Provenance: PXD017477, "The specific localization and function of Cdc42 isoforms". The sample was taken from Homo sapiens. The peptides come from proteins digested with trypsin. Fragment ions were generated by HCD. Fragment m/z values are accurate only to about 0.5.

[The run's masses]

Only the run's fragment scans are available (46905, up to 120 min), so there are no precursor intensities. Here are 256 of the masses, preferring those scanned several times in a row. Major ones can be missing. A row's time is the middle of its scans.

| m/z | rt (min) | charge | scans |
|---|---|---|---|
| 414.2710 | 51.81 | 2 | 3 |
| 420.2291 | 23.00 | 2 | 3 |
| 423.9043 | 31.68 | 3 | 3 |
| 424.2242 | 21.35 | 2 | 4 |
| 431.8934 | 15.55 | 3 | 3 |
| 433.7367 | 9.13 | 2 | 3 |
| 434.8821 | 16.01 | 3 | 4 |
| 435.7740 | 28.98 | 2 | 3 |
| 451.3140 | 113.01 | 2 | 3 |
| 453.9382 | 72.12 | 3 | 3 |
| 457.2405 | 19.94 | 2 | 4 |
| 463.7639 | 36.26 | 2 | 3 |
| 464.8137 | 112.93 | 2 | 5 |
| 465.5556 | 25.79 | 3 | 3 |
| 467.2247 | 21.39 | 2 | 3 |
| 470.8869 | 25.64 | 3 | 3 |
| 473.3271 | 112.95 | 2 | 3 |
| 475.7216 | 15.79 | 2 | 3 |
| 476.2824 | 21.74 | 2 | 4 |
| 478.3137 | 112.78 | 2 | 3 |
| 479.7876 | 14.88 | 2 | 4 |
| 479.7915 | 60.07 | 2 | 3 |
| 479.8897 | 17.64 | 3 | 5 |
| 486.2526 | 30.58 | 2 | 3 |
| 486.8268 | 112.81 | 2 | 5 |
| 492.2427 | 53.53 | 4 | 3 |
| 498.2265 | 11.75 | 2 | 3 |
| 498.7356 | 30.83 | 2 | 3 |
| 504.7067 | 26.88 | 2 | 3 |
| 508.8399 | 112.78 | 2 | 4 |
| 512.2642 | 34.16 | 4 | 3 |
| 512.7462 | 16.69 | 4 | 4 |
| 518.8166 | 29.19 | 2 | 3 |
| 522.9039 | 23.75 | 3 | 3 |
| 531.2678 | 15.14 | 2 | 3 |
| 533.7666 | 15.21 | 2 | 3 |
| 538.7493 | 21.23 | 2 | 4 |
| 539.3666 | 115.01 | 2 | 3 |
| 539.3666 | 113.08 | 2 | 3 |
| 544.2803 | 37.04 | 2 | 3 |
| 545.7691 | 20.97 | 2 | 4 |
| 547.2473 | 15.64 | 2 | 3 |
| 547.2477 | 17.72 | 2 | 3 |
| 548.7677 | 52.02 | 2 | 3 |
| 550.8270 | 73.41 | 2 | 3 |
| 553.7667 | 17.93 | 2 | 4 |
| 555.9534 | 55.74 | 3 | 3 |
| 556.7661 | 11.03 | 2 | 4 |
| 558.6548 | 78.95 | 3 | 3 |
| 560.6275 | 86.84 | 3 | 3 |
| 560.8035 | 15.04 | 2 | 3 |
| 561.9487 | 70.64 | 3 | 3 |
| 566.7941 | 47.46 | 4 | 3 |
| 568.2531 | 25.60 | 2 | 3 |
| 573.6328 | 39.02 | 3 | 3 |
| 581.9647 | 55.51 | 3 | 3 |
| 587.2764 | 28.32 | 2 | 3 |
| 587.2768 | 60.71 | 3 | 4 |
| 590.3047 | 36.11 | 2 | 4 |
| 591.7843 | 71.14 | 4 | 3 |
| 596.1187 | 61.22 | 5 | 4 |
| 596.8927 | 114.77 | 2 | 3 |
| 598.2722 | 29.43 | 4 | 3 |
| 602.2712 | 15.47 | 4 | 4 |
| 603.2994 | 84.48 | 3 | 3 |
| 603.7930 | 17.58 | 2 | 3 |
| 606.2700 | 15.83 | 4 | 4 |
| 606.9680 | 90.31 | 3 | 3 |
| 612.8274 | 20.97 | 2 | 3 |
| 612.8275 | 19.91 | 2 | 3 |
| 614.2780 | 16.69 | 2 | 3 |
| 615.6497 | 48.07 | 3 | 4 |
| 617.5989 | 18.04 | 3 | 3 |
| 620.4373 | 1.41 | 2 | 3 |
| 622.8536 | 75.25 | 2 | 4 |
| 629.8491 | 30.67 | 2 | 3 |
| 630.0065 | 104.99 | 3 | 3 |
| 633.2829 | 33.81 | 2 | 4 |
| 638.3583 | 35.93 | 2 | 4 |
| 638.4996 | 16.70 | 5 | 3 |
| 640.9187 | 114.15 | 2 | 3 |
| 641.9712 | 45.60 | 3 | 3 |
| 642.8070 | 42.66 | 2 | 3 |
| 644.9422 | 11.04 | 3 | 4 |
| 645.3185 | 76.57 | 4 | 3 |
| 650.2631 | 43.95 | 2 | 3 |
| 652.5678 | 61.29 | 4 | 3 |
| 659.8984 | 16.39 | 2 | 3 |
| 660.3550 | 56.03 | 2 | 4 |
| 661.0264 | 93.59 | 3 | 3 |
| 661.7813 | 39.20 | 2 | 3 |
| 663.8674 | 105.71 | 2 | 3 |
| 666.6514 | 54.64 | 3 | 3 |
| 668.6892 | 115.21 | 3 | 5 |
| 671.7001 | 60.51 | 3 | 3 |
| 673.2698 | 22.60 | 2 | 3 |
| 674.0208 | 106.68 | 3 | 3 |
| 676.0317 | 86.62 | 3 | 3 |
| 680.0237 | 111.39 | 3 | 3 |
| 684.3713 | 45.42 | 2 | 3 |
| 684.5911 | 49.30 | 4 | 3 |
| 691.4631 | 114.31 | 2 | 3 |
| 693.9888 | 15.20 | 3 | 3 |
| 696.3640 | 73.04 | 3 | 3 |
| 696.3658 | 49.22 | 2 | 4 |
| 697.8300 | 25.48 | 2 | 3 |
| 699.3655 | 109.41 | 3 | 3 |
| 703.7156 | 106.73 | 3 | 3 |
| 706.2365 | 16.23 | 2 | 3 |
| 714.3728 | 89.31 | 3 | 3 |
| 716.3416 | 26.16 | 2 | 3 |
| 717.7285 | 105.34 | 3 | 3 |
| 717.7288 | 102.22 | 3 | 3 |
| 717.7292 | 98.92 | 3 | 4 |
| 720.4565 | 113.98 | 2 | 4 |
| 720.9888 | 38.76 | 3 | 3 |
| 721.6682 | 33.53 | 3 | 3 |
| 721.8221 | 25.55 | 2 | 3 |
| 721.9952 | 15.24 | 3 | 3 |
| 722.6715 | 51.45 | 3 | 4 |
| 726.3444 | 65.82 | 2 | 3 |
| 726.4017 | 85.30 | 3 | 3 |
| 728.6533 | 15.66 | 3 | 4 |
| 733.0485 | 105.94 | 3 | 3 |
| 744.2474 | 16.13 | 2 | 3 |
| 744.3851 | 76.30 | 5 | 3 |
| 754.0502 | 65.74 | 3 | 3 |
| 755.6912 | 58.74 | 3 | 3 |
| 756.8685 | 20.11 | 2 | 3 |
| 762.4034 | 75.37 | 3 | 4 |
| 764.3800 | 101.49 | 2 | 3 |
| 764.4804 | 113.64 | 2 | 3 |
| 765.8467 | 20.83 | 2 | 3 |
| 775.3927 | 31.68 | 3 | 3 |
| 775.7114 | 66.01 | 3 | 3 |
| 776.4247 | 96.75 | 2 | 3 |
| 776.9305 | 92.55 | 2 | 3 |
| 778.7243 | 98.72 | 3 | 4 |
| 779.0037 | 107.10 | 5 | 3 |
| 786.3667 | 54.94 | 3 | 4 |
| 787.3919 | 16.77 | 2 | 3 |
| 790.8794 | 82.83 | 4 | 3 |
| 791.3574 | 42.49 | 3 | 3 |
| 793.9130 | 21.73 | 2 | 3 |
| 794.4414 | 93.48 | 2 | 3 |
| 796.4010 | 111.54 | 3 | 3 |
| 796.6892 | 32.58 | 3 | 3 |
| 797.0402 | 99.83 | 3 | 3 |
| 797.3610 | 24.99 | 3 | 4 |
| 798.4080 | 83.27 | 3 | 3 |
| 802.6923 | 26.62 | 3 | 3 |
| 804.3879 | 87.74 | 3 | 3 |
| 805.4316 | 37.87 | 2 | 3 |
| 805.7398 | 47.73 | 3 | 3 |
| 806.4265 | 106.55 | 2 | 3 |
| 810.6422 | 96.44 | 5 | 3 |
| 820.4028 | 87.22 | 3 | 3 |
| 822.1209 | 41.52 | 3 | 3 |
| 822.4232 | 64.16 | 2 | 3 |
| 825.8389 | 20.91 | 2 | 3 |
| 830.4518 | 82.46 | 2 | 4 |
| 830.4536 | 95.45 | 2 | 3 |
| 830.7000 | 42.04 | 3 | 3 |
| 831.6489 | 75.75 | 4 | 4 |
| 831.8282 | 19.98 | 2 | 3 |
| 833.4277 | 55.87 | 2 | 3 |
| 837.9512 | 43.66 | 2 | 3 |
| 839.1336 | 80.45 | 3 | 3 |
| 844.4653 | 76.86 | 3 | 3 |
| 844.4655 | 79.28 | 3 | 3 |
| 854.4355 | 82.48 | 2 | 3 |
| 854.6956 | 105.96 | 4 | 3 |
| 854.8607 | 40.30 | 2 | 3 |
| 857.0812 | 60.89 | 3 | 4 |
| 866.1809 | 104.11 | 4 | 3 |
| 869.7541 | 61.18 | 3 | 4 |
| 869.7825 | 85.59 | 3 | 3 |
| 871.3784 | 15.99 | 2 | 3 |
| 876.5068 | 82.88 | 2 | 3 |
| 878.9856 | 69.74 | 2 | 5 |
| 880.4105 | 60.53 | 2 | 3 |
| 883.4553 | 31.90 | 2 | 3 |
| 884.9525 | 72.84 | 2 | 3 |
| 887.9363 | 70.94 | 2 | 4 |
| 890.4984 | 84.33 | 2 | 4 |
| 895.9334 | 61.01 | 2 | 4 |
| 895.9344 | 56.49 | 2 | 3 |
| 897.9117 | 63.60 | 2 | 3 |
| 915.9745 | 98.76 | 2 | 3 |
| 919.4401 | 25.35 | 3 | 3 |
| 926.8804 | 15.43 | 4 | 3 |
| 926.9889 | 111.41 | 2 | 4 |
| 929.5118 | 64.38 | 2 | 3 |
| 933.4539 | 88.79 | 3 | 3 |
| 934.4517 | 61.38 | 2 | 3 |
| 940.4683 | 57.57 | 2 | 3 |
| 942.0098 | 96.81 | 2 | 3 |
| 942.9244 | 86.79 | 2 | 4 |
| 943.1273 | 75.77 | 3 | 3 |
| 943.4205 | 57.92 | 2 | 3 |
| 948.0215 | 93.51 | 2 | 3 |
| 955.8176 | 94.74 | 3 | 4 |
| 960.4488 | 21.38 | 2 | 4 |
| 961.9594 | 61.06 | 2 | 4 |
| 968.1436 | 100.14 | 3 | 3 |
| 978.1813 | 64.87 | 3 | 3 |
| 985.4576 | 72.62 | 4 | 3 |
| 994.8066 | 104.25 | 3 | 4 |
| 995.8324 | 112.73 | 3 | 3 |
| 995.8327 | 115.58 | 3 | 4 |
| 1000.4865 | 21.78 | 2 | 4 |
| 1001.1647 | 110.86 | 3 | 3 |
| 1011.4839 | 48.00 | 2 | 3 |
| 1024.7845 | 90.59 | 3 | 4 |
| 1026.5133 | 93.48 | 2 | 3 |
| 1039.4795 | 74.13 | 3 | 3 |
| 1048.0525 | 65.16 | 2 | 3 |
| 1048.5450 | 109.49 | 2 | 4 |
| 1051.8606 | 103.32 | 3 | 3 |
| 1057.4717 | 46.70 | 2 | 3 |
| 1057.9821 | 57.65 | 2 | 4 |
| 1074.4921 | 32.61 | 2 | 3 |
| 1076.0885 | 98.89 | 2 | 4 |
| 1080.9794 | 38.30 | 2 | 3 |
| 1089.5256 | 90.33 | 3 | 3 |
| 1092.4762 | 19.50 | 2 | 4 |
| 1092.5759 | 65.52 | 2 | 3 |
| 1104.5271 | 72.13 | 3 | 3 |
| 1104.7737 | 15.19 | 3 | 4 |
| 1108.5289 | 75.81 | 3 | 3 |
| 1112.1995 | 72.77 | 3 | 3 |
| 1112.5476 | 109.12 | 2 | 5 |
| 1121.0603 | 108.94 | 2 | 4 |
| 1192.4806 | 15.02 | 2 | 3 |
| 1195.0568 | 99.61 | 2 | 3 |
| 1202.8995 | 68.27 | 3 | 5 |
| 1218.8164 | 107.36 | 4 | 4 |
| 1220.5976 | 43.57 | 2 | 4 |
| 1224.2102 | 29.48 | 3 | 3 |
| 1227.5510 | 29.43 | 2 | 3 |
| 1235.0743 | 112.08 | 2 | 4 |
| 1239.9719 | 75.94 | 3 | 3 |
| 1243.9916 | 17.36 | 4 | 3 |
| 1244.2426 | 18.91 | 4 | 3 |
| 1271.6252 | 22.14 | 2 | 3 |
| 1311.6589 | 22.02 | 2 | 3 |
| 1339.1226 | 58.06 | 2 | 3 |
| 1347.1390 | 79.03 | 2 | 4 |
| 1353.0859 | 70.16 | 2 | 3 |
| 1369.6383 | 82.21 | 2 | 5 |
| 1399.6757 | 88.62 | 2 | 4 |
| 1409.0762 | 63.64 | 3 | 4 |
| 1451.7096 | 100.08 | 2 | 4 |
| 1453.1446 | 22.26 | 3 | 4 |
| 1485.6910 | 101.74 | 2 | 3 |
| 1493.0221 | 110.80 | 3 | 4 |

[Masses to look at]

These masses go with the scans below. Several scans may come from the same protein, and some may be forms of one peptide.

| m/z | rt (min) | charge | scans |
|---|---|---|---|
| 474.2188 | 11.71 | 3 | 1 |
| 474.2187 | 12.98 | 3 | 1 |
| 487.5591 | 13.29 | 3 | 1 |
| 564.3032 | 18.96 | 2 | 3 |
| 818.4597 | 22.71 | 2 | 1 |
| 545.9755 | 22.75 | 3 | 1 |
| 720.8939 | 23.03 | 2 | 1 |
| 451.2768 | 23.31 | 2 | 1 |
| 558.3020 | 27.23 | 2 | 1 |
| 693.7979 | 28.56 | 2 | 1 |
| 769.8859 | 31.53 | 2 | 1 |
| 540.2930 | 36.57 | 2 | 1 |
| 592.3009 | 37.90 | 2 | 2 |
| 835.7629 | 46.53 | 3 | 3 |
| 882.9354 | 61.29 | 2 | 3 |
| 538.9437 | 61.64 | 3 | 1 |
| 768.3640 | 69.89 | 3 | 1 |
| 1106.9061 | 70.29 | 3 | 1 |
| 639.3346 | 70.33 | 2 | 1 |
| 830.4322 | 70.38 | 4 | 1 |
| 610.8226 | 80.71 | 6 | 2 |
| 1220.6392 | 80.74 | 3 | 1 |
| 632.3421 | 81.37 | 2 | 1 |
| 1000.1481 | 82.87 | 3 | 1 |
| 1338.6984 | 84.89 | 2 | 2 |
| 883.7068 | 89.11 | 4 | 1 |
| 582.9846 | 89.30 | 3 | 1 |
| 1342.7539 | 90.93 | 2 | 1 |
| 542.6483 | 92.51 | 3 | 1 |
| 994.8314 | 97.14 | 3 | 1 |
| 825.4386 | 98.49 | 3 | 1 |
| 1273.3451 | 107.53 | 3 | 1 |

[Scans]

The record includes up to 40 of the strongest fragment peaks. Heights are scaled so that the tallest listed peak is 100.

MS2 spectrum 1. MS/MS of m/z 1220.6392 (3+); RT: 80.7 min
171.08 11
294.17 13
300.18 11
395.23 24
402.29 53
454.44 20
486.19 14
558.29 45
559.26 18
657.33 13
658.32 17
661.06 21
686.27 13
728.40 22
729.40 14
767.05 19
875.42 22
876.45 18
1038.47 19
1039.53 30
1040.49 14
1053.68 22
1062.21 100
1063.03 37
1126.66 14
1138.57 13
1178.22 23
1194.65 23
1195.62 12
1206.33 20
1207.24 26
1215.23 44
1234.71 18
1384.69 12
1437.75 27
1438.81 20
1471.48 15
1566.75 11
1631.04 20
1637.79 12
Interpretation: LSQYLDSSQVKPLFQFFVPDALNDRHPDVRK (tentative)
Source protein: Stalled ribosome sensor GCN1 (GCN1, Q92616), if the peptide is right
Fragment matches:
- 402.29: y3
- 454.44: y7(2+)
- 661.06: y11(2+)
- 767.05: y13(2+)
- 1206.33: y20(2+) or b21(2+)

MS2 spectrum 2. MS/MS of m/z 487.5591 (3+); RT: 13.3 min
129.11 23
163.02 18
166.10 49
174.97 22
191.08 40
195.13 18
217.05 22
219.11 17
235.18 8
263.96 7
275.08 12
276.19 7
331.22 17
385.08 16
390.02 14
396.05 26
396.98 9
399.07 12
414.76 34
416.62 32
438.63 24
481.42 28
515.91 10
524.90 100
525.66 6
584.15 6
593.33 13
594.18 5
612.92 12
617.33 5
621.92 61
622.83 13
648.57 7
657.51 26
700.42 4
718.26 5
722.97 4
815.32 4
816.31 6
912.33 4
Interpretation: FAGHSEAGGGSGDRR (confident)
Source protein: Serine/threonine-protein kinase PAK 4 (PAK4, O96013)
Fragment matches:
- 174.97: y1
- 331.22: y2
- 166.10: y2(2+)
- 416.62: y9(2+)
- 481.42: y10(2+)
- 524.90: y11(2+)
- 593.33: y12(2+)
- 396.05: y12(3+)
- 621.92: y13(2+)
- 414.76: y13(3+)
- 657.51: y14(2+)
- 438.63: y14(3+)
- 219.11: b2
- 700.42: b7
- 815.32: y9-NH3
- 515.91: y11-H2O(2+)
- 612.92: y13-H2O(2+)
- 191.08: a2

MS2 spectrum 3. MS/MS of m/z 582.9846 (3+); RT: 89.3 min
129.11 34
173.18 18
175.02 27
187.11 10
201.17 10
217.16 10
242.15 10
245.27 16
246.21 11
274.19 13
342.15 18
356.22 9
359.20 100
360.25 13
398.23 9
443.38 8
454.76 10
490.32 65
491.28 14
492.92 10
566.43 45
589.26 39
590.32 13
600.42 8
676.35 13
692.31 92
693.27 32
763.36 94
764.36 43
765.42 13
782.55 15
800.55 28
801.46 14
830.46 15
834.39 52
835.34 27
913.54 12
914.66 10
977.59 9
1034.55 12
Interpretation: IKNPFLSLAACVMPSR (fairly confident)
Source protein: Stalled ribosome sensor GCN1 (GCN1, Q92616)
Fragment matches:
- 175.02: y1
- 359.20: y3
- 490.32: y4
- 589.26: y5
- 692.31: y6
- 763.36: y7
- 834.39: y8
- 1034.55: y10
- 242.15: b2
- 356.22: b3
- 600.42: b5
- 800.55: b7
- 913.54: b8
- 492.92: b9(2+)
- 342.15: y3-NH3
- 782.55: b7-H2O
- 360.25: y3 13C
- 491.28: y4 13C
- 590.32: y5 13C
- 693.27: y6 13C
- 764.36: y7 13C
- 801.46: b7 13C
- 835.34: y8 13C

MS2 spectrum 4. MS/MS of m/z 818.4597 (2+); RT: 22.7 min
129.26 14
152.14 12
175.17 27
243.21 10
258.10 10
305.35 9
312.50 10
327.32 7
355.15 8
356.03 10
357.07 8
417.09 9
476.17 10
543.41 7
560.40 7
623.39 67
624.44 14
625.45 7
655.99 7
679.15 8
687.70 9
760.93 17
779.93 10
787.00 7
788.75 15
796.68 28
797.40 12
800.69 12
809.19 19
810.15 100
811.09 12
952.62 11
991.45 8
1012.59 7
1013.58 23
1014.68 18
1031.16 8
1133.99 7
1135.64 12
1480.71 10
Interpretation: RAVMLLHTHTITSR (fairly confident)
Source protein: Stalled ribosome sensor GCN1 (GCN1, Q92616)
Fragment matches:
- 175.17: y1
- 476.17: y4
- 952.62: y8
- 327.32: b3
- 560.40: y5-NH3
- 797.40: y7-H2O
- 679.15: b12-H2O(2+)
- 129.26: a1
- 543.41: a5

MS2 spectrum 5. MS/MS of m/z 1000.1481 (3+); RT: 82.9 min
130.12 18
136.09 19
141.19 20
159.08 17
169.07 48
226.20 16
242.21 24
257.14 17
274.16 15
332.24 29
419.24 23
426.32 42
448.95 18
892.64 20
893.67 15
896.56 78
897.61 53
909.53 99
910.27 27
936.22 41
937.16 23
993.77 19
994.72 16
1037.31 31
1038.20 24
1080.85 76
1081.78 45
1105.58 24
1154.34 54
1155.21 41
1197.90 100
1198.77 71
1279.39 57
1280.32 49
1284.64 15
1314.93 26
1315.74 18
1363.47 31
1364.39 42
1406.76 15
Interpretation: WSPAYSFSSDSPLDSSPKYPPLYPPGR (confident)
Source protein: Diacylglycerol lipase-beta (DAGLB, Q8NCG7)
Fragment matches:
- 426.32: y4
- 896.56: y8
- 448.95: y8(2+)
- 1284.64: y11
- 892.64: y16(2+)
- 936.22: y17(2+)
- 993.77: y18(2+)
- 1037.31: y19(2+)
- 1080.85: y20(2+)
- 1154.34: y21(2+)
- 1197.90: y22(2+)
- 1279.39: y23(2+)
- 1314.93: y24(2+)
- 1363.47: y25(2+)
- 909.53: y25(3+)
- 1406.76: y26(2+)
- 274.16: b2
- 136.09: immonium Y
- 159.08: immonium W
- 897.61: y8 13C

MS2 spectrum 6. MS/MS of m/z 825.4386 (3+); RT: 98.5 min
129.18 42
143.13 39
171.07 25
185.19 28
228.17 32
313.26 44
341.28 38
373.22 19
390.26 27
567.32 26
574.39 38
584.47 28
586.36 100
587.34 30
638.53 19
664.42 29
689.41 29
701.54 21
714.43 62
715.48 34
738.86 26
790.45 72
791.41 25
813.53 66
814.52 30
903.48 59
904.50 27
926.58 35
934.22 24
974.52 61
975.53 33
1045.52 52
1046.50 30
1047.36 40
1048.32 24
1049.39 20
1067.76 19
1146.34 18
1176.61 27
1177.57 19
Interpretation: GLGILSLKQQEMMAALTDAIQDK (confident)
Source protein: Stalled ribosome sensor GCN1 (GCN1, Q92616)
Fragment matches:
- 390.26: y3
- 574.39: y5
- 689.41: y6
- 790.45: y7
- 903.48: y8
- 974.52: y9
- 1045.52: y10
- 1176.61: y11
- 1067.76: y19(2+)
- 171.07: b2
- 228.17: b3
- 341.28: b4
- 584.47: b11(2+)
- 129.18: y1-H2O
- 373.22: y3-NH3
- 143.13: a2
- 313.26: a4
- 791.41: y7 13C
- 904.50: y8 13C
- 975.53: y9 13C
- 1046.50: y10 13C
- 1177.57: y11 13C

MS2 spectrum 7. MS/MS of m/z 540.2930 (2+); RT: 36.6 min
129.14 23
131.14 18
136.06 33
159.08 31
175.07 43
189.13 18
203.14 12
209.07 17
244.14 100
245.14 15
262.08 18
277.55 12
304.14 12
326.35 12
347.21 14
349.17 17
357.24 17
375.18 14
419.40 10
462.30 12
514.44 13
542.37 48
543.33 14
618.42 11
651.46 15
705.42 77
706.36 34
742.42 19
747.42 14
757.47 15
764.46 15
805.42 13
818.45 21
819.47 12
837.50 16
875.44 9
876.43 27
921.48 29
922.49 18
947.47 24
Interpretation: SLSSRSSLSR (tentative)
Source protein: SMC5-SMC6 complex localization factor protein 2 (SLF2, Q8IX21), if the peptide is right
Fragment matches:
- 175.07: y1
- 262.08: y2
- 462.30: y4
- 705.42: y6
- 618.42: b6
- 818.45: b8
- 244.14: y2-H2O
- 347.21: a4
- 357.24: b4-H2O or y3-H2O
- 375.18: b4 or y3
- 706.36: y6 13C
- 819.47: b8 13C

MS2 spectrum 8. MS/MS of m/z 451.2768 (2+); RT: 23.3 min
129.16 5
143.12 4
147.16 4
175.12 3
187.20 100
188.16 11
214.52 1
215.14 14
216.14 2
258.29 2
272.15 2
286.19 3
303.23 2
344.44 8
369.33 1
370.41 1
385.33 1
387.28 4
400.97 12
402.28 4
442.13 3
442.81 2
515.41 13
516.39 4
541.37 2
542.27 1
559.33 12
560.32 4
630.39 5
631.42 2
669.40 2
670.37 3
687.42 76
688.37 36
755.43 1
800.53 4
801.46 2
Interpretation: TLGDLVRK (confident)
Source protein: Stalled ribosome sensor GCN1 (GCN1, Q92616)
Fragment matches:
- 147.16: y1
- 303.23: y2
- 402.28: y3
- 515.41: y4
- 630.39: y5
- 687.42: y6
- 344.44: y6(2+)
- 800.53: y7
- 400.97: y7(2+)
- 215.14: b2
- 272.15: b3
- 387.28: b4
- 755.43: b7
- 129.16: y1-H2O
- 286.19: y2-NH3
- 669.40: y6-H2O
- 670.37: y6-NH3
- 187.20: a2
- 516.39: y4 13C
- 631.42: y5 13C
- 688.37: y6 13C
- 801.46: y7 13C

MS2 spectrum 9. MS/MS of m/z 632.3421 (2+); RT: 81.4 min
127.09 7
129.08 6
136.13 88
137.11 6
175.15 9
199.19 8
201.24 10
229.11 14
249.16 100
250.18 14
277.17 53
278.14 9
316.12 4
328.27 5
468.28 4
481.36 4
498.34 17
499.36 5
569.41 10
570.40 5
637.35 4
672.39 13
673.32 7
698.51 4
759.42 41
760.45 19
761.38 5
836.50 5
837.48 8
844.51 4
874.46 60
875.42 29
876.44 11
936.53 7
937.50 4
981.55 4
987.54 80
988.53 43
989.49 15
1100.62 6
Interpretation: YLLDSCAPLLR (fairly confident)
Source protein: Stalled ribosome sensor GCN1 (GCN1, Q92616)
Fragment matches:
- 175.15: y1
- 498.34: y4
- 569.41: y5
- 672.39: y6
- 759.42: y7
- 874.46: y8
- 987.54: y9
- 1100.62: y10
- 277.17: b2
- 481.36: y4-NH3
- 249.16: a2
- 499.36: y4 13C
- 570.40: y5 13C
- 673.32: y6 13C
- 760.45: y7 13C
- 875.42: y8 13C
- 988.53: y9 13C

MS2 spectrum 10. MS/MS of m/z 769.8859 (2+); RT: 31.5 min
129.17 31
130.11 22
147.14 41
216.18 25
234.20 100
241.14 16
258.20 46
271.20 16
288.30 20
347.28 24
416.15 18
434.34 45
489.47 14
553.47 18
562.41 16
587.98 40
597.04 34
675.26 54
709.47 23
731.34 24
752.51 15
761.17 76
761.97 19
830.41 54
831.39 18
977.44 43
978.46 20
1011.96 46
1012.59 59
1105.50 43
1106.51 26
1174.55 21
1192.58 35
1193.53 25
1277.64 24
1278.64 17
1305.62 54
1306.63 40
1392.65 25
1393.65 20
Interpretation: MRQGEEVFQSLSK (confident)
Source protein: Stalled ribosome sensor GCN1 (GCN1, Q92616)
Fragment matches:
- 147.14: y1
- 234.20: y2
- 347.28: y3
- 434.34: y4
- 562.41: y5
- 709.47: y6
- 288.30: b2
- 416.15: b3
- 731.34: b6
- 830.41: b7
- 977.44: b8
- 489.47: b8(2+)
- 1105.50: b9
- 1192.58: b10
- 597.04: b10(2+)
- 1305.62: b11
- 1392.65: b12
- 129.17: y1-H2O
- 216.18: y2-H2O
- 271.20: b2-NH3
- 1174.55: b10-H2O
- 1277.64: a11
- 553.47: b9(2+) or y10-H2O(2+)
- 761.17: parent-H2O(2+)
- 831.39: b7 13C
- 978.46: b8 13C
- 1106.51: b9 13C
- 1193.53: b10 13C
- 1306.63: b11 13C
- 1393.65: b12 13C

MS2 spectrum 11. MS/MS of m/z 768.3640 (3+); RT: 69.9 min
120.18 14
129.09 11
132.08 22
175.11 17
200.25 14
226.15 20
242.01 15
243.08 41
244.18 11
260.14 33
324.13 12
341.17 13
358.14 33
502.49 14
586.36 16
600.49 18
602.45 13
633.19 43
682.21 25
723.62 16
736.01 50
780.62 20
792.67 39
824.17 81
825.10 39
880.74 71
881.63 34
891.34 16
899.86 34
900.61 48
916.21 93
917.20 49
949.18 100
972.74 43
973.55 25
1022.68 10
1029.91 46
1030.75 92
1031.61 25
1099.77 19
Interpretation: ATGEAGMPQGEMLGKQEPQTSR (fairly confident)
Source protein: Isoform CLSTN3beta of Calsyntenin-3 (CLSTN3, Q9BQT9-3)
Fragment matches:
- 175.11: y1
- 132.08: y2(2+)
- 1030.75: y9
- 900.61: b10
- 1031.61: y9 13C

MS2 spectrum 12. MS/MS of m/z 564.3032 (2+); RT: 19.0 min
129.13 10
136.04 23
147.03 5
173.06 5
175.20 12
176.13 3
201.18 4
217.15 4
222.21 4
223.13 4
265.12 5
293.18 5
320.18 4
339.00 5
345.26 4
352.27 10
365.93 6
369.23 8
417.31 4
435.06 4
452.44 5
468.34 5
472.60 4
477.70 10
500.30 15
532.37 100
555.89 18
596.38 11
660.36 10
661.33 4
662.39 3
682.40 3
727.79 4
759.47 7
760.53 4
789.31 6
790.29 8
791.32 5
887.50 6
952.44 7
Interpretation: M[Oxidation]IRDNLPPR (fairly confident)
Source protein: Serine/threonine-protein kinase PAK 4 (PAK4, O96013)
Fragment matches:
- 175.20: y1
- 369.23: y3
- 596.38: y5
- 417.31: b3
- 532.37: b4
- 759.47: b6
- 352.27: y3-NH3
- 760.53: b6 13C

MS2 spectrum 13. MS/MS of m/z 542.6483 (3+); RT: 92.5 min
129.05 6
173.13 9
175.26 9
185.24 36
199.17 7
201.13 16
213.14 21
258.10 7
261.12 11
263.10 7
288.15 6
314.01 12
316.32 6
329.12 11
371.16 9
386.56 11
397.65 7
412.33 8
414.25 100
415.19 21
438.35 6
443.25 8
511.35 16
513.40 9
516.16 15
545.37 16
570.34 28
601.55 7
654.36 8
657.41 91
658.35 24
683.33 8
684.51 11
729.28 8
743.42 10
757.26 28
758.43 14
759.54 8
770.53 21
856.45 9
Interpretation: VLQEALCVISGVPGLK (fairly confident)
Source protein: Stalled ribosome sensor GCN1 (GCN1, Q92616)
Fragment matches:
- 414.25: y4
- 513.40: y5
- 570.34: y6
- 657.41: y7
- 329.12: y7(2+)
- 770.53: y8
- 213.14: b2
- 654.36: b6
- 757.26: b7
- 856.45: b8
- 129.05: y1-H2O
- 185.24: a2
- 415.19: y4 13C
- 658.35: y7 13C
- 758.43: b7 13C

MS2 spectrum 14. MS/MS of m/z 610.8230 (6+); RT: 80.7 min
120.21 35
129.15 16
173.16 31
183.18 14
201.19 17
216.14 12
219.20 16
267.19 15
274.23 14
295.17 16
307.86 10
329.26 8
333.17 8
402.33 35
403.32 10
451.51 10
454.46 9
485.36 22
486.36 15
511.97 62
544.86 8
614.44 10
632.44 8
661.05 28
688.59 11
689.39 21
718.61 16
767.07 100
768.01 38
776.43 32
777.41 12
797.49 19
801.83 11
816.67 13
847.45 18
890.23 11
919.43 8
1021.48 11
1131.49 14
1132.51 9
Interpretation: LSQYLDSSQVKPLFQFFVPDALNDRHPDVRK (fairly confident)
Source protein: Stalled ribosome sensor GCN1 (GCN1, Q92616)
Fragment matches:
- 402.33: y3
- 614.44: y5
- 307.86: y5(2+)
- 454.46: y7(2+)
- 661.05: y11(2+)
- 718.61: y12(2+)
- 767.07: y13(2+)
- 816.67: y14(2+)
- 890.23: y15(2+)
- 847.45: y21(3+)
- 201.19: b2
- 329.26: b3
- 129.15: y1-H2O
- 183.18: b2-H2O
- 173.16: a2
- 511.97: y8(2+) or b9(2+)
- 120.21: immonium F
- 403.32: y3 13C

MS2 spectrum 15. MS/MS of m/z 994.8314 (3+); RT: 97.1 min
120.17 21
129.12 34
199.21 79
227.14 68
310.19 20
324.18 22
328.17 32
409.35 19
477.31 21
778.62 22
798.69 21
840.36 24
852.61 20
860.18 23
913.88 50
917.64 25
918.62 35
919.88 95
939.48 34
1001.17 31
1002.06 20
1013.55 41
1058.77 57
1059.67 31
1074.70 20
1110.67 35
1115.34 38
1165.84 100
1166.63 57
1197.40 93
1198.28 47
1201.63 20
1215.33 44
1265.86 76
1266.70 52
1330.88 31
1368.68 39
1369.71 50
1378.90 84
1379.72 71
Interpretation: LLPETVTIDSERNPSEYVVCFLGGSEK (fairly confident)
Source protein: Protein Njmu-R1 (C17orf75, Q9HAS0)
Fragment matches:
- 477.31: y5
- 840.36: y8
- 939.48: y9
- 1201.63: y11
- 1001.17: y18(2+)
- 1058.77: y19(2+)
- 1115.34: y20(2+)
- 1165.84: y21(2+)
- 1215.33: y22(2+)
- 1265.86: y23(2+)
- 1378.90: y25(2+)
- 919.88: y25(3+)
- 227.14: b2
- 324.18: b3
- 1197.40: b21(2+)
- 129.12: y1-H2O
- 1013.55: b18-H2O(2+)
- 199.21: a2
- 120.17: immonium F

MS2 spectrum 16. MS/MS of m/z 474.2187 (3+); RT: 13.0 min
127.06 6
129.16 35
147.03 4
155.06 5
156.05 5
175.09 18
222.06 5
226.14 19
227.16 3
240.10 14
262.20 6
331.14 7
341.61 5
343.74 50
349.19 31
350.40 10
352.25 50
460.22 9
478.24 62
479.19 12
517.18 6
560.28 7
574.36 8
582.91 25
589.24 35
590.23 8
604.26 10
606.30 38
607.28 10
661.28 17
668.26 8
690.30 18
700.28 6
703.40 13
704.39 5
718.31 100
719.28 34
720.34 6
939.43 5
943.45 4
Interpretation: SSREGSGGPQESSR (confident)
Source protein: Serine/threonine-protein kinase PAK 4 (PAK4, O96013)
Fragment matches:
- 262.20: y2
- 349.19: y3
- 478.24: y4
- 240.10: y4(2+)
- 606.30: y5
- 703.40: y6
- 352.25: y6(2+)
- 460.22: b4
- 517.18: b5
- 604.26: b6
- 661.28: b7
- 718.31: b8
- 943.45: b10
- 589.24: y5-NH3
- 700.28: b8-H2O
- 147.03: a2
- 690.30: a8
- 175.09: y1 or b2
- 479.19: y4 13C
- 590.23: y5-NH3 13C
- 607.28: y5 13C
- 704.39: y6 13C
- 719.28: b8 13C

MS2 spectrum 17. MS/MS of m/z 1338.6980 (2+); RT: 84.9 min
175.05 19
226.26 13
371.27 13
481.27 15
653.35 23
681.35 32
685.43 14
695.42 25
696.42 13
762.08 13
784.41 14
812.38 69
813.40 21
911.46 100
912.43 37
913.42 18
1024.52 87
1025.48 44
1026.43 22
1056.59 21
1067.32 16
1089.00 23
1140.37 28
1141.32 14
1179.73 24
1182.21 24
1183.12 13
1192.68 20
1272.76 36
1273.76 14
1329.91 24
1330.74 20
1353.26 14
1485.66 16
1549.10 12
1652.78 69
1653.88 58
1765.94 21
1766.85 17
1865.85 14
Interpretation: GLMELHMVLPAPDTDEKNGLNLLR (fairly confident)
Source protein: Stalled ribosome sensor GCN1 (GCN1, Q92616)
Fragment matches:
- 175.05: y1
- 685.43: y6
- 1056.59: y9
- 1272.76: y11
- 1652.78: y15
- 1765.94: y16
- 1067.32: y19(2+)
- 681.35: b6
- 812.38: b7
- 911.46: b8
- 1024.52: b9
- 1192.68: b11
- 653.35: a6
- 784.41: a7
- 1329.91: parent-H2O(2+)
- 813.40: b7 13C
- 912.43: b8 13C
- 1025.48: b9 13C
- 1273.76: y11 13C
- 1653.88: y15 13C
- 1766.85: y16 13C

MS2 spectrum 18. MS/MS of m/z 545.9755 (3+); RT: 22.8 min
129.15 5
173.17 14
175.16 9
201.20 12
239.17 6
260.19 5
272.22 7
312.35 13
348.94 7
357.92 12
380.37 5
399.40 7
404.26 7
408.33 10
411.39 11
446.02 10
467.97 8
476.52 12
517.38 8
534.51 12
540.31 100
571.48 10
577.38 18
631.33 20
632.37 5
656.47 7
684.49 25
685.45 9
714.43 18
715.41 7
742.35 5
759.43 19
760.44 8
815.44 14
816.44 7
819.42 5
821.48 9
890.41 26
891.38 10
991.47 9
Interpretation: RAVMLLHTHTITSR (confident)
Source protein: Stalled ribosome sensor GCN1 (GCN1, Q92616)
Fragment matches:
- 175.16: y1
- 577.38: y5
- 714.43: y6
- 357.92: y6(2+)
- 815.44: y7
- 408.33: y7(2+)
- 571.48: b5
- 684.49: b6
- 821.48: b7
- 411.39: b7(2+)
- 399.40: y7-H2O(2+)
- 467.97: y8-H2O(2+)
- 129.15: a1
- 656.47: a6
- 476.52: y4 or y8(2+)
- 540.31: parent-H2O(3+)
- 685.45: b6 13C
- 715.41: y6 13C
- 816.44: y7 13C

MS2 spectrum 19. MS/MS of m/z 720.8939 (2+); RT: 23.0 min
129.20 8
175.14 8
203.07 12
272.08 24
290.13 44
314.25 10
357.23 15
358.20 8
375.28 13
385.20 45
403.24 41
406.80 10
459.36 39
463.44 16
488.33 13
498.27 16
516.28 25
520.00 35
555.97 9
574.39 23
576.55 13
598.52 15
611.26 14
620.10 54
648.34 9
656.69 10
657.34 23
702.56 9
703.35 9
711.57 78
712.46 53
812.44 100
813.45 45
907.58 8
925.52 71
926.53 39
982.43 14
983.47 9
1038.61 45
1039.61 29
Interpretation: SDSILLTHDGRVK (confident)
Source protein: Serine/threonine-protein kinase PAK 4 (PAK4, O96013)
Fragment matches:
- 459.36: y4
- 574.39: y5
- 711.57: y6
- 812.44: y7
- 406.80: y7(2+)
- 925.52: y8
- 463.44: y8(2+)
- 1038.61: y9
- 520.00: y9(2+)
- 576.55: y10(2+)
- 620.10: y11(2+)
- 203.07: b2
- 290.13: b3
- 403.24: b4
- 516.28: b5
- 982.43: b9
- 598.52: b11(2+)
- 129.20: y1-H2O
- 907.58: y8-H2O
- 272.08: b3-H2O
- 385.20: b4-H2O
- 498.27: b5-H2O
- 175.14: a2
- 375.28: a4
- 488.33: a5
- 813.45: y7 13C
- 926.53: y8 13C
- 983.47: b9 13C

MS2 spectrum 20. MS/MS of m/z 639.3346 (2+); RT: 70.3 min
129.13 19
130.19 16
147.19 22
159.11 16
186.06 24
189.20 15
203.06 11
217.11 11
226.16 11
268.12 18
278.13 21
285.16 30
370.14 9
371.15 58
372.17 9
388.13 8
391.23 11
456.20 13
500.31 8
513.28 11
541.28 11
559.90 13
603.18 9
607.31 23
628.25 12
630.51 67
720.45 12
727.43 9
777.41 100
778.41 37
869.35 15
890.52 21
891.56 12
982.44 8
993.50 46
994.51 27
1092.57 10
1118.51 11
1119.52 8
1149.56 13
Interpretation: QGVCIGLSEIMK (fairly confident)
Source protein: Stalled ribosome sensor GCN1 (GCN1, Q92616)
Fragment matches:
- 147.19: y1
- 278.13: y2
- 391.23: y3
- 607.31: y5
- 720.45: y6
- 777.41: y7
- 890.52: y8
- 993.50: y9
- 1092.57: y10
- 1149.56: y11
- 186.06: b2
- 285.16: b3
- 388.13: b4
- 129.13: y1-H2O
- 268.12: b3-NH3
- 370.14: b4-H2O
- 371.15: b4-NH3
- 541.28: b6-NH3
- 869.35: b9-H2O
- 982.44: b10-H2O
- 630.51: parent-H2O(2+)
- 372.17: b4-NH3 13C
- 778.41: y7 13C
- 891.56: y8 13C
- 994.51: y9 13C

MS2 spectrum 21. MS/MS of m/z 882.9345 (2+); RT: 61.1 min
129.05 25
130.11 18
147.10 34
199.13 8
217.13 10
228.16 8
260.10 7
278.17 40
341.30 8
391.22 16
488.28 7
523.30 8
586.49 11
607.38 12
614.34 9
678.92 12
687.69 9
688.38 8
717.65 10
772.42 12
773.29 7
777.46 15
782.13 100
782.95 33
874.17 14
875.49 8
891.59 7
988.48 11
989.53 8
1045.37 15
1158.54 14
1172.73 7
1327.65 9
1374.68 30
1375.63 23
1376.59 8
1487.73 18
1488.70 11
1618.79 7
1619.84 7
Against scan 20, the neutral mass is about 487.20 Da heavier. The peaks in common include scan 20's y1, y2, y3, y5 and y7. Moved by the same mass: that scan's b3 to 772.42 (b7 here), b4 to 875.49 (b8 here).
Interpretation: SDERQGVCIGLSEIMK (fairly confident)
Source protein: Stalled ribosome sensor GCN1 (GCN1, Q92616)
Fragment matches:
- 147.10: y1
- 278.17: y2
- 391.22: y3
- 607.38: y5
- 777.46: y7
- 717.65: y13(2+)
- 782.13: y14(2+)
- 488.28: b4
- 772.42: b7
- 875.49: b8
- 988.48: b9
- 1045.37: b10
- 523.30: b10(2+)
- 1158.54: b11
- 1374.68: b13
- 1487.73: b14
- 1618.79: b15
- 129.05: y1-H2O
- 260.10: y2-H2O
- 614.34: b12-H2O(2+)
- 874.17: parent-H2O(2+)
- 773.29: b7 13C
- 989.53: b9 13C
- 1375.63: b13 13C
- 1488.70: b14 13C
- 1619.84: b15 13C

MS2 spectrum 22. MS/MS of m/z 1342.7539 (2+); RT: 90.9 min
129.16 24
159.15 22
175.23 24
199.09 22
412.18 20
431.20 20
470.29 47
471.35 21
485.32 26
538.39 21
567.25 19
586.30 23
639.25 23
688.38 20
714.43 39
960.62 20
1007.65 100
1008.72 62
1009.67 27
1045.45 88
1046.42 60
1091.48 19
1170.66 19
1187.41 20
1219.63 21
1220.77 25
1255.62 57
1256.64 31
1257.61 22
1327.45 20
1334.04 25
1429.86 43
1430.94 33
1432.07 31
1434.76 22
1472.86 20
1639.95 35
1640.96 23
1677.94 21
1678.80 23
Interpretation: MIWWANKDPLPPLDPQAIKPILK (fairly confident)
Source protein: Stalled ribosome sensor GCN1 (GCN1, Q92616)
Fragment matches:
- 470.29: y4
- 1007.65: y9
- 1429.86: y13
- 1639.95: y15
- 1220.77: y21(2+)
- 431.20: b3
- 688.38: b5
- 1045.45: b8
- 1255.62: b10
- 1677.94: b14
- 129.16: y1-H2O
- 1334.04: parent-H2O(2+)
- 159.15: immonium W
- 1008.72: y9 13C
- 1046.42: b8 13C
- 1256.64: b10 13C
- 1430.94: y13 13C
- 1640.96: y15 13C
- 1678.80: b14 13C

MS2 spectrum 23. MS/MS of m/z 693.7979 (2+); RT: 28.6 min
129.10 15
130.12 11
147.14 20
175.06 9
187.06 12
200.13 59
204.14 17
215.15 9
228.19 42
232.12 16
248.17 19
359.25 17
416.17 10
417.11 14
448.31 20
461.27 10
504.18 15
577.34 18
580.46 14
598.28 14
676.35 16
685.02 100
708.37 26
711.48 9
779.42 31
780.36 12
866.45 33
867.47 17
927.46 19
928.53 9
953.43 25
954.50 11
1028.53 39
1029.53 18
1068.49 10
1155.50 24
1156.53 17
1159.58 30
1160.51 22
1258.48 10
Interpretation: QCSDSSAMESLTK (fairly confident)
Source protein: Stalled ribosome sensor GCN1 (GCN1, Q92616)
Fragment matches:
- 147.14: y1
- 248.17: y2
- 448.31: y4
- 577.34: y5
- 708.37: y6
- 779.42: y7
- 866.45: y8
- 953.43: y9
- 1068.49: y10
- 1155.50: y11
- 1258.48: y12
- 232.12: b2
- 129.10: y1-H2O
- 215.15: b2-NH3
- 416.17: b4-H2O
- 417.11: b4-NH3
- 504.18: b5-NH3
- 204.14: a2
- 685.02: parent-H2O(2+)
- 780.36: y7 13C
- 867.47: y8 13C
- 954.50: y9 13C
- 1156.53: y11 13C

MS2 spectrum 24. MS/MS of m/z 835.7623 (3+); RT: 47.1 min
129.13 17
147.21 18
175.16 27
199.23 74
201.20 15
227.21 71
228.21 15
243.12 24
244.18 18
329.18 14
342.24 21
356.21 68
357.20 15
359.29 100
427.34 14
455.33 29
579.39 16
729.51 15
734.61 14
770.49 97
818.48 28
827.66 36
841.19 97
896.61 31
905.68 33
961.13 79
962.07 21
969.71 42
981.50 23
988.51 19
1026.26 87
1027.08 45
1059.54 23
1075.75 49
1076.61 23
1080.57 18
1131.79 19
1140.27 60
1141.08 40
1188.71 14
Interpretation: ELQVILESM[+15.9949]VSLTQELCPVAMR (doubtful) / DDPVTNLNNAFEVAEKYLDIPK (doubtful) / ELQVILESMVSLTQELCPVAM[+15.9949]R (doubtful)
Source protein: Capping protein, Arp2/3 and myosin-I linker protein 3 (CARMIL3, Q8ND23), if the peptide is right
Fragment matches (top candidate):
- 175.16: y1
- 841.19: y15(2+)
- 905.68: y16(2+)
- 1188.71: y21(2+)
- 243.12: b2
- 1059.54: b9
- 359.29: y3-H2O

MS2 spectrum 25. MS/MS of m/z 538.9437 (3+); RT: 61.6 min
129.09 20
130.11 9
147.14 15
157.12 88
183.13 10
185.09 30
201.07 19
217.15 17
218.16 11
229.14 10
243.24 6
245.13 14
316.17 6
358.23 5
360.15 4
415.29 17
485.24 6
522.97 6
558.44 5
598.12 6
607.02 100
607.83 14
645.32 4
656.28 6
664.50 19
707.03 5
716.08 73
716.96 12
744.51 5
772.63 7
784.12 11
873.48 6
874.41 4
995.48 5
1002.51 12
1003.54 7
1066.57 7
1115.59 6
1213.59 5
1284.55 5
Interpretation: ALCDPLEEVREAAAK (fairly confident)
Source protein: Stalled ribosome sensor GCN1 (GCN1, Q92616)
Fragment matches:
- 147.14: y1
- 218.16: y2
- 360.15: y4
- 245.13: y5(2+)
- 645.32: y6
- 744.51: y7
- 873.48: y8
- 1002.51: y9
- 1115.59: y10
- 558.44: y10(2+)
- 607.02: y11(2+)
- 664.50: y12(2+)
- 716.08: y13(2+)
- 772.63: y14(2+)
- 185.09: b2
- 129.09: y1-H2O
- 201.07: y2-NH3
- 707.03: y13-H2O(2+)
- 157.12: a2
- 874.41: y8 13C
- 1003.54: y9 13C

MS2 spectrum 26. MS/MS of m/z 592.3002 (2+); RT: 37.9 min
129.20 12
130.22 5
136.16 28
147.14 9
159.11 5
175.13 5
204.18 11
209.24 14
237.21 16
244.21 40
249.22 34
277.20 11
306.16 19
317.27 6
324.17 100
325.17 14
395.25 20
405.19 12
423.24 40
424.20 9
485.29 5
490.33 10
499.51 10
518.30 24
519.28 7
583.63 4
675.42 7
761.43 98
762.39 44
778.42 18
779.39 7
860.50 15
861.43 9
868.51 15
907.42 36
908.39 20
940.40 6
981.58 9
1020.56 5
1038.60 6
Interpretation: GEHVPGFCLPK (fairly confident)
Source protein: Stalled ribosome sensor GCN1 (GCN1, Q92616)
Fragment matches:
- 147.14: y1
- 244.21: y2
- 761.43: y7
- 860.50: y8
- 499.51: y9(2+)
- 324.17: b3
- 423.24: b4
- 940.40: b9
- 129.20: y1-H2O
- 306.16: b3-H2O
- 405.19: b4-H2O
- 1020.56: b10-NH3
- 159.11: a2
- 395.25: a4
- 424.20: b4 13C
- 762.39: y7 13C
- 861.43: y8 13C

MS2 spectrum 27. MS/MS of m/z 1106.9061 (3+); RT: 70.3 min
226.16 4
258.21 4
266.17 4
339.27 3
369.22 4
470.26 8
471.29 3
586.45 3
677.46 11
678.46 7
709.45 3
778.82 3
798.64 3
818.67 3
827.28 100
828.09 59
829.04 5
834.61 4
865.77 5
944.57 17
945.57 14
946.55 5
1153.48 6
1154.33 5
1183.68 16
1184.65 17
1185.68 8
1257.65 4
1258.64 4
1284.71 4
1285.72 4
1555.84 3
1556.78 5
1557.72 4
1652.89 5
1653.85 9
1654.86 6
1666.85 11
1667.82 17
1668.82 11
Interpretation: GAPSPGVLGPHASEPQLAPPACTPAAPAVPGPPGPR (fairly confident)
Source protein: Serine/threonine-protein kinase PAK 4 (PAK4, O96013)
Fragment matches:
- 677.46: y7
- 339.27: y7(2+)
- 944.57: y10
- 1183.68: y13
- 1284.71: y14
- 1555.84: y17
- 1652.89: y18
- 827.28: y18(2+)
- 226.16: b3
- 1257.65: b14
- 798.64: b17(2+)
- 1666.85: b18
- 1258.64: b14 13C

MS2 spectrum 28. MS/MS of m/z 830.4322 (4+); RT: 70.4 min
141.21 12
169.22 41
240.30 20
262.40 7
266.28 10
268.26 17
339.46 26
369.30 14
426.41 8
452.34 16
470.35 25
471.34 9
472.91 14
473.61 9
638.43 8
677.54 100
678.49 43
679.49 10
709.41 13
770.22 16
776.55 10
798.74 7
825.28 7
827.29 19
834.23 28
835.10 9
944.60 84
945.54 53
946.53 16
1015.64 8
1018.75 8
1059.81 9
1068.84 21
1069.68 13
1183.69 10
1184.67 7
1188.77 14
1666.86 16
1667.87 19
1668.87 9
Same neutral mass as scan 27, in a different charge state and at about the same time. Recurring here: scan 27's b17(2+), b18, y7, y7(2+), y10, y13 and y18(2+).
Interpretation: GAPSPGVLGPHASEPQLAPPACTPAAPAVPGPPGPR (fairly confident)
Source protein: Serine/threonine-protein kinase PAK 4 (PAK4, O96013)
Fragment matches:
- 426.41: y4
- 262.40: y5(2+)
- 677.54: y7
- 339.46: y7(2+)
- 776.55: y8
- 944.60: y10
- 472.91: y10(2+)
- 1015.64: y11
- 1183.69: y13
- 827.29: y18(2+)
- 798.74: b17(2+)
- 1666.86: b18
- 834.23: b18(2+)
- 1068.84: b23(2+)
- 1059.81: b23-H2O(2+)
- 678.49: y7 13C
- 945.54: y10 13C
- 1184.67: y13 13C
- 1667.87: b18 13C

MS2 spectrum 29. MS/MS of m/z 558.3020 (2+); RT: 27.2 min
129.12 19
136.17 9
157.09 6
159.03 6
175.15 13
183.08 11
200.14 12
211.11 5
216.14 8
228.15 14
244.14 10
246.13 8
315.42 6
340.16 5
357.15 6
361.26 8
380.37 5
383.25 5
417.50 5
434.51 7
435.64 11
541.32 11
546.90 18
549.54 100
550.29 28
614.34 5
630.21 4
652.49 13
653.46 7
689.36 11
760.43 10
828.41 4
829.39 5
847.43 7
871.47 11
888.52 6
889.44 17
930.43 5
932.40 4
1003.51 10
Interpretation: QVEELRWR (confident)
Source protein: Voltage-gated monoatomic cation channel TMEM109 (TMEM109, Q9BVC6)
Fragment matches:
- 175.15: y1
- 361.26: y2
- 630.21: y4
- 380.37: y5(2+)
- 888.52: y6
- 228.15: b2
- 357.15: b3
- 157.09: y1-H2O
- 871.47: y6-NH3
- 211.11: b2-NH3
- 340.16: b3-NH3
- 200.14: a2
- 549.54: parent-H2O(2+)
- 159.03: immonium W

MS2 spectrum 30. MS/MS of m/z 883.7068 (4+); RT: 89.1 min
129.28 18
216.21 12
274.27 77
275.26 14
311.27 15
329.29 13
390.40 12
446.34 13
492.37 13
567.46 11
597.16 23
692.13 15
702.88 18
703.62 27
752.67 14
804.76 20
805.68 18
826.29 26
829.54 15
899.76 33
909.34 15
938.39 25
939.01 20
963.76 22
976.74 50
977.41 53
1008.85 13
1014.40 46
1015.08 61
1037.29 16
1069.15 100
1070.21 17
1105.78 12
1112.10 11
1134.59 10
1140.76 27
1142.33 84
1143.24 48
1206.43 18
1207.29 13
Compared with scan 14, the neutral mass is about 128.10 Da lighter. Shared peaks include that scan's b3. Moved by the same mass, divided by the ion's charge: scan 14's y3 to 274.27 (y2 here), y7(2+) to 390.40 (y6(2+) here), y11(2+) to 597.16 (y10(2+) here), y13(2+) to 702.88 (y12(2+) here), y14(2+) to 752.67 (y13(2+) here).
Interpretation: LSQYLDSSQVKPLFQFFVPDALNDRHPDVR (confident)
Source protein: Stalled ribosome sensor GCN1 (GCN1, Q92616)
Fragment matches:
- 274.27: y2
- 390.40: y6(2+)
- 597.16: y10(2+)
- 702.88: y12(2+)
- 752.67: y13(2+)
- 899.76: y15(2+)
- 963.76: y16(2+)
- 1037.29: y17(2+)
- 1142.33: y19(2+)
- 804.76: y20(3+)
- 909.34: y23(3+)
- 938.39: y24(3+)
- 976.74: y25(3+)
- 1014.40: y26(3+)
- 329.29: b3
- 492.37: b4
- 1015.08: b17(2+)
- 311.27: b3-H2O
- 1206.43: y20(2+) or b21(2+)

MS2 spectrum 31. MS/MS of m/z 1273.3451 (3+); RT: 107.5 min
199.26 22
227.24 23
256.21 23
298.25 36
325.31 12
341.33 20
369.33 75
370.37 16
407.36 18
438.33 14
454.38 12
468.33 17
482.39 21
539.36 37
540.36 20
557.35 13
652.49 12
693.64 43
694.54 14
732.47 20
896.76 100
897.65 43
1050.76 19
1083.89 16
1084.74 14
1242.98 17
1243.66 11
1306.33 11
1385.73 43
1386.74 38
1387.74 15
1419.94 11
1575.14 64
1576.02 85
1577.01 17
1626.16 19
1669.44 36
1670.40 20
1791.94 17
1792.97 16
Interpretation: LIAALSTPSQQVQESVASCLPPLVPAIKEDAGGMIQR (fairly confident)
Source protein: Stalled ribosome sensor GCN1 (GCN1, Q92616)
Fragment matches:
- 732.47: y7
- 1385.73: y13
- 693.64: y13(2+)
- 1791.94: y17
- 896.76: y17(2+)
- 1575.14: y30(2+)
- 227.24: b2
- 298.25: b3
- 369.33: b4
- 482.39: b5
- 652.49: b7-H2O
- 199.26: a2
- 341.33: a4
- 454.38: a5
- 1083.89: y21(2+) or y31(3+)
- 370.37: b4 13C
- 1386.74: y13 13C
- 1792.97: y17 13C

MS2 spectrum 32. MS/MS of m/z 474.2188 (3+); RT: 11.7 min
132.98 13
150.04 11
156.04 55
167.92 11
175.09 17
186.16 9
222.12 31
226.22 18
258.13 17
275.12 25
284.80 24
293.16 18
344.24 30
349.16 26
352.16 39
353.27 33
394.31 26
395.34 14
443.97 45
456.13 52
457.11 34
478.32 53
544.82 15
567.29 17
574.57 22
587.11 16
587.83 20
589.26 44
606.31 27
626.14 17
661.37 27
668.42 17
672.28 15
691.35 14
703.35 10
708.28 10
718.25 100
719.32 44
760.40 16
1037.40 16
Same precursor as scan 16. The peaks in common include scan 16's b7, b8, y3, y4, y5, y6 and y6(2+).
Interpretation: SSREGSGGPQESSR (fairly confident)
Source protein: Serine/threonine-protein kinase PAK 4 (PAK4, O96013)
Fragment matches:
- 349.16: y3
- 478.32: y4
- 606.31: y5
- 703.35: y6
- 352.16: y6(2+)
- 760.40: y7
- 661.37: b7
- 718.25: b8
- 589.26: y5-NH3
- 175.09: y1 or b2
- 719.32: b8 13C

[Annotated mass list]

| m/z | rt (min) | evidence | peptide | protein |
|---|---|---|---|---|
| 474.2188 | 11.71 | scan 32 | SSREGSGGPQESSR | PAK4 |
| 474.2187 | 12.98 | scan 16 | SSREGSGGPQESSR | PAK4 |
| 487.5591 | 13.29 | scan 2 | FAGHSEAGGGSGDRR | PAK4 |
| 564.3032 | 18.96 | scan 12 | M[Oxidation]IRDNLPPR | PAK4 |
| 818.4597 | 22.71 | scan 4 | RAVMLLHTHTITSR | GCN1 |
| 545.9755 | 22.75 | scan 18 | RAVMLLHTHTITSR | GCN1 |
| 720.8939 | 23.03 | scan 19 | SDSILLTHDGRVK | PAK4 |
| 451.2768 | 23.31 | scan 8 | TLGDLVRK | GCN1 |
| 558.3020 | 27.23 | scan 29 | QVEELRWR | TMEM109 |
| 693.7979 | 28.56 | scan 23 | QCSDSSAMESLTK | GCN1 |
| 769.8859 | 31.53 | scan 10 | MRQGEEVFQSLSK | GCN1 |
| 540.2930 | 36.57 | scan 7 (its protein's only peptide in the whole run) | SLSSRSSLSR (only a guess) | SLF2, if the peptide is right (rests on one peptide) |
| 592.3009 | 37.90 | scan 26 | GEHVPGFCLPK | GCN1 |
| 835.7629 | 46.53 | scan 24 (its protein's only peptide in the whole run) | ELQVILESM[+15.9949]VSLTQELCPVAMR (only a guess) | CARMIL3, if the peptide is right (rests on one peptide) |
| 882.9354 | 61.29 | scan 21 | SDERQGVCIGLSEIMK | GCN1 |
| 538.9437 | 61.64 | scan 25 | ALCDPLEEVREAAAK | GCN1 |
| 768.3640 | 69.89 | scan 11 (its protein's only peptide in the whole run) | ATGEAGMPQGEMLGKQEPQTSR | CLSTN3 (rests on one peptide) |
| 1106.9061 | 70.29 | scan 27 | GAPSPGVLGPHASEPQLAPPACTPAAPAVPGPPGPR | PAK4 |
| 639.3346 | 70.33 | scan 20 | QGVCIGLSEIMK | GCN1 |
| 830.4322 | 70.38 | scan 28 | GAPSPGVLGPHASEPQLAPPACTPAAPAVPGPPGPR | PAK4 |
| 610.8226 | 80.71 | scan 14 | LSQYLDSSQVKPLFQFFVPDALNDRHPDVRK | GCN1 |
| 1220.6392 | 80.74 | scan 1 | LSQYLDSSQVKPLFQFFVPDALNDRHPDVRK (uncertain) | GCN1, if the peptide is right |
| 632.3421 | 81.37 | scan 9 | YLLDSCAPLLR | GCN1 |
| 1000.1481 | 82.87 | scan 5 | WSPAYSFSSDSPLDSSPKYPPLYPPGR | DAGLB |
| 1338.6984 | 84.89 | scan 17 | GLMELHMVLPAPDTDEKNGLNLLR | GCN1 |
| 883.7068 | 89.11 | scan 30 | LSQYLDSSQVKPLFQFFVPDALNDRHPDVR | GCN1 |
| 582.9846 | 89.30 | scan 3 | IKNPFLSLAACVMPSR | GCN1 |
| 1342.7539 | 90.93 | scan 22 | MIWWANKDPLPPLDPQAIKPILK | GCN1 |
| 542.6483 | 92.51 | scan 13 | VLQEALCVISGVPGLK | GCN1 |
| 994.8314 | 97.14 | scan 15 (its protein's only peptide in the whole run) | LLPETVTIDSERNPSEYVVCFLGGSEK | C17orf75 (rests on one peptide) |
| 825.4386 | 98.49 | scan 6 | GLGILSLKQQEMMAALTDAIQDK | GCN1 |
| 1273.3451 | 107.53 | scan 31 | LIAALSTPSQQVQESVASCLPPLVPAIKEDAGGMIQR | GCN1 |

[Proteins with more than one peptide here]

- Scans 2, 12, 16, 19, 27, 28 and 32: 5 peptides of Serine/threonine-protein kinase PAK 4 (PAK4, O96013). These scans cover residues 138-152, 162-175, 255-290, 443-455 and 526-534 of its 591 residues.
- Scans 3, 4, 6, 8, 9, 10, 13, 14, 17, 18, 20, 21, 22, 23, 25, 26, 30 and 31: 17 peptides of Stalled ribosome sensor GCN1 (GCN1, Q92616). These scans cover residues 241-251, 328-340, 642-657, 897-912, 949-962, 1105-1128, 1244-1274, 1344-1380, 1407-1429, 1948-1955, 1977-1992, 2013-2027, 2248-2258, 2573-2595 and 2622-2634 of its 2671 residues. Scan 1 may belong here too.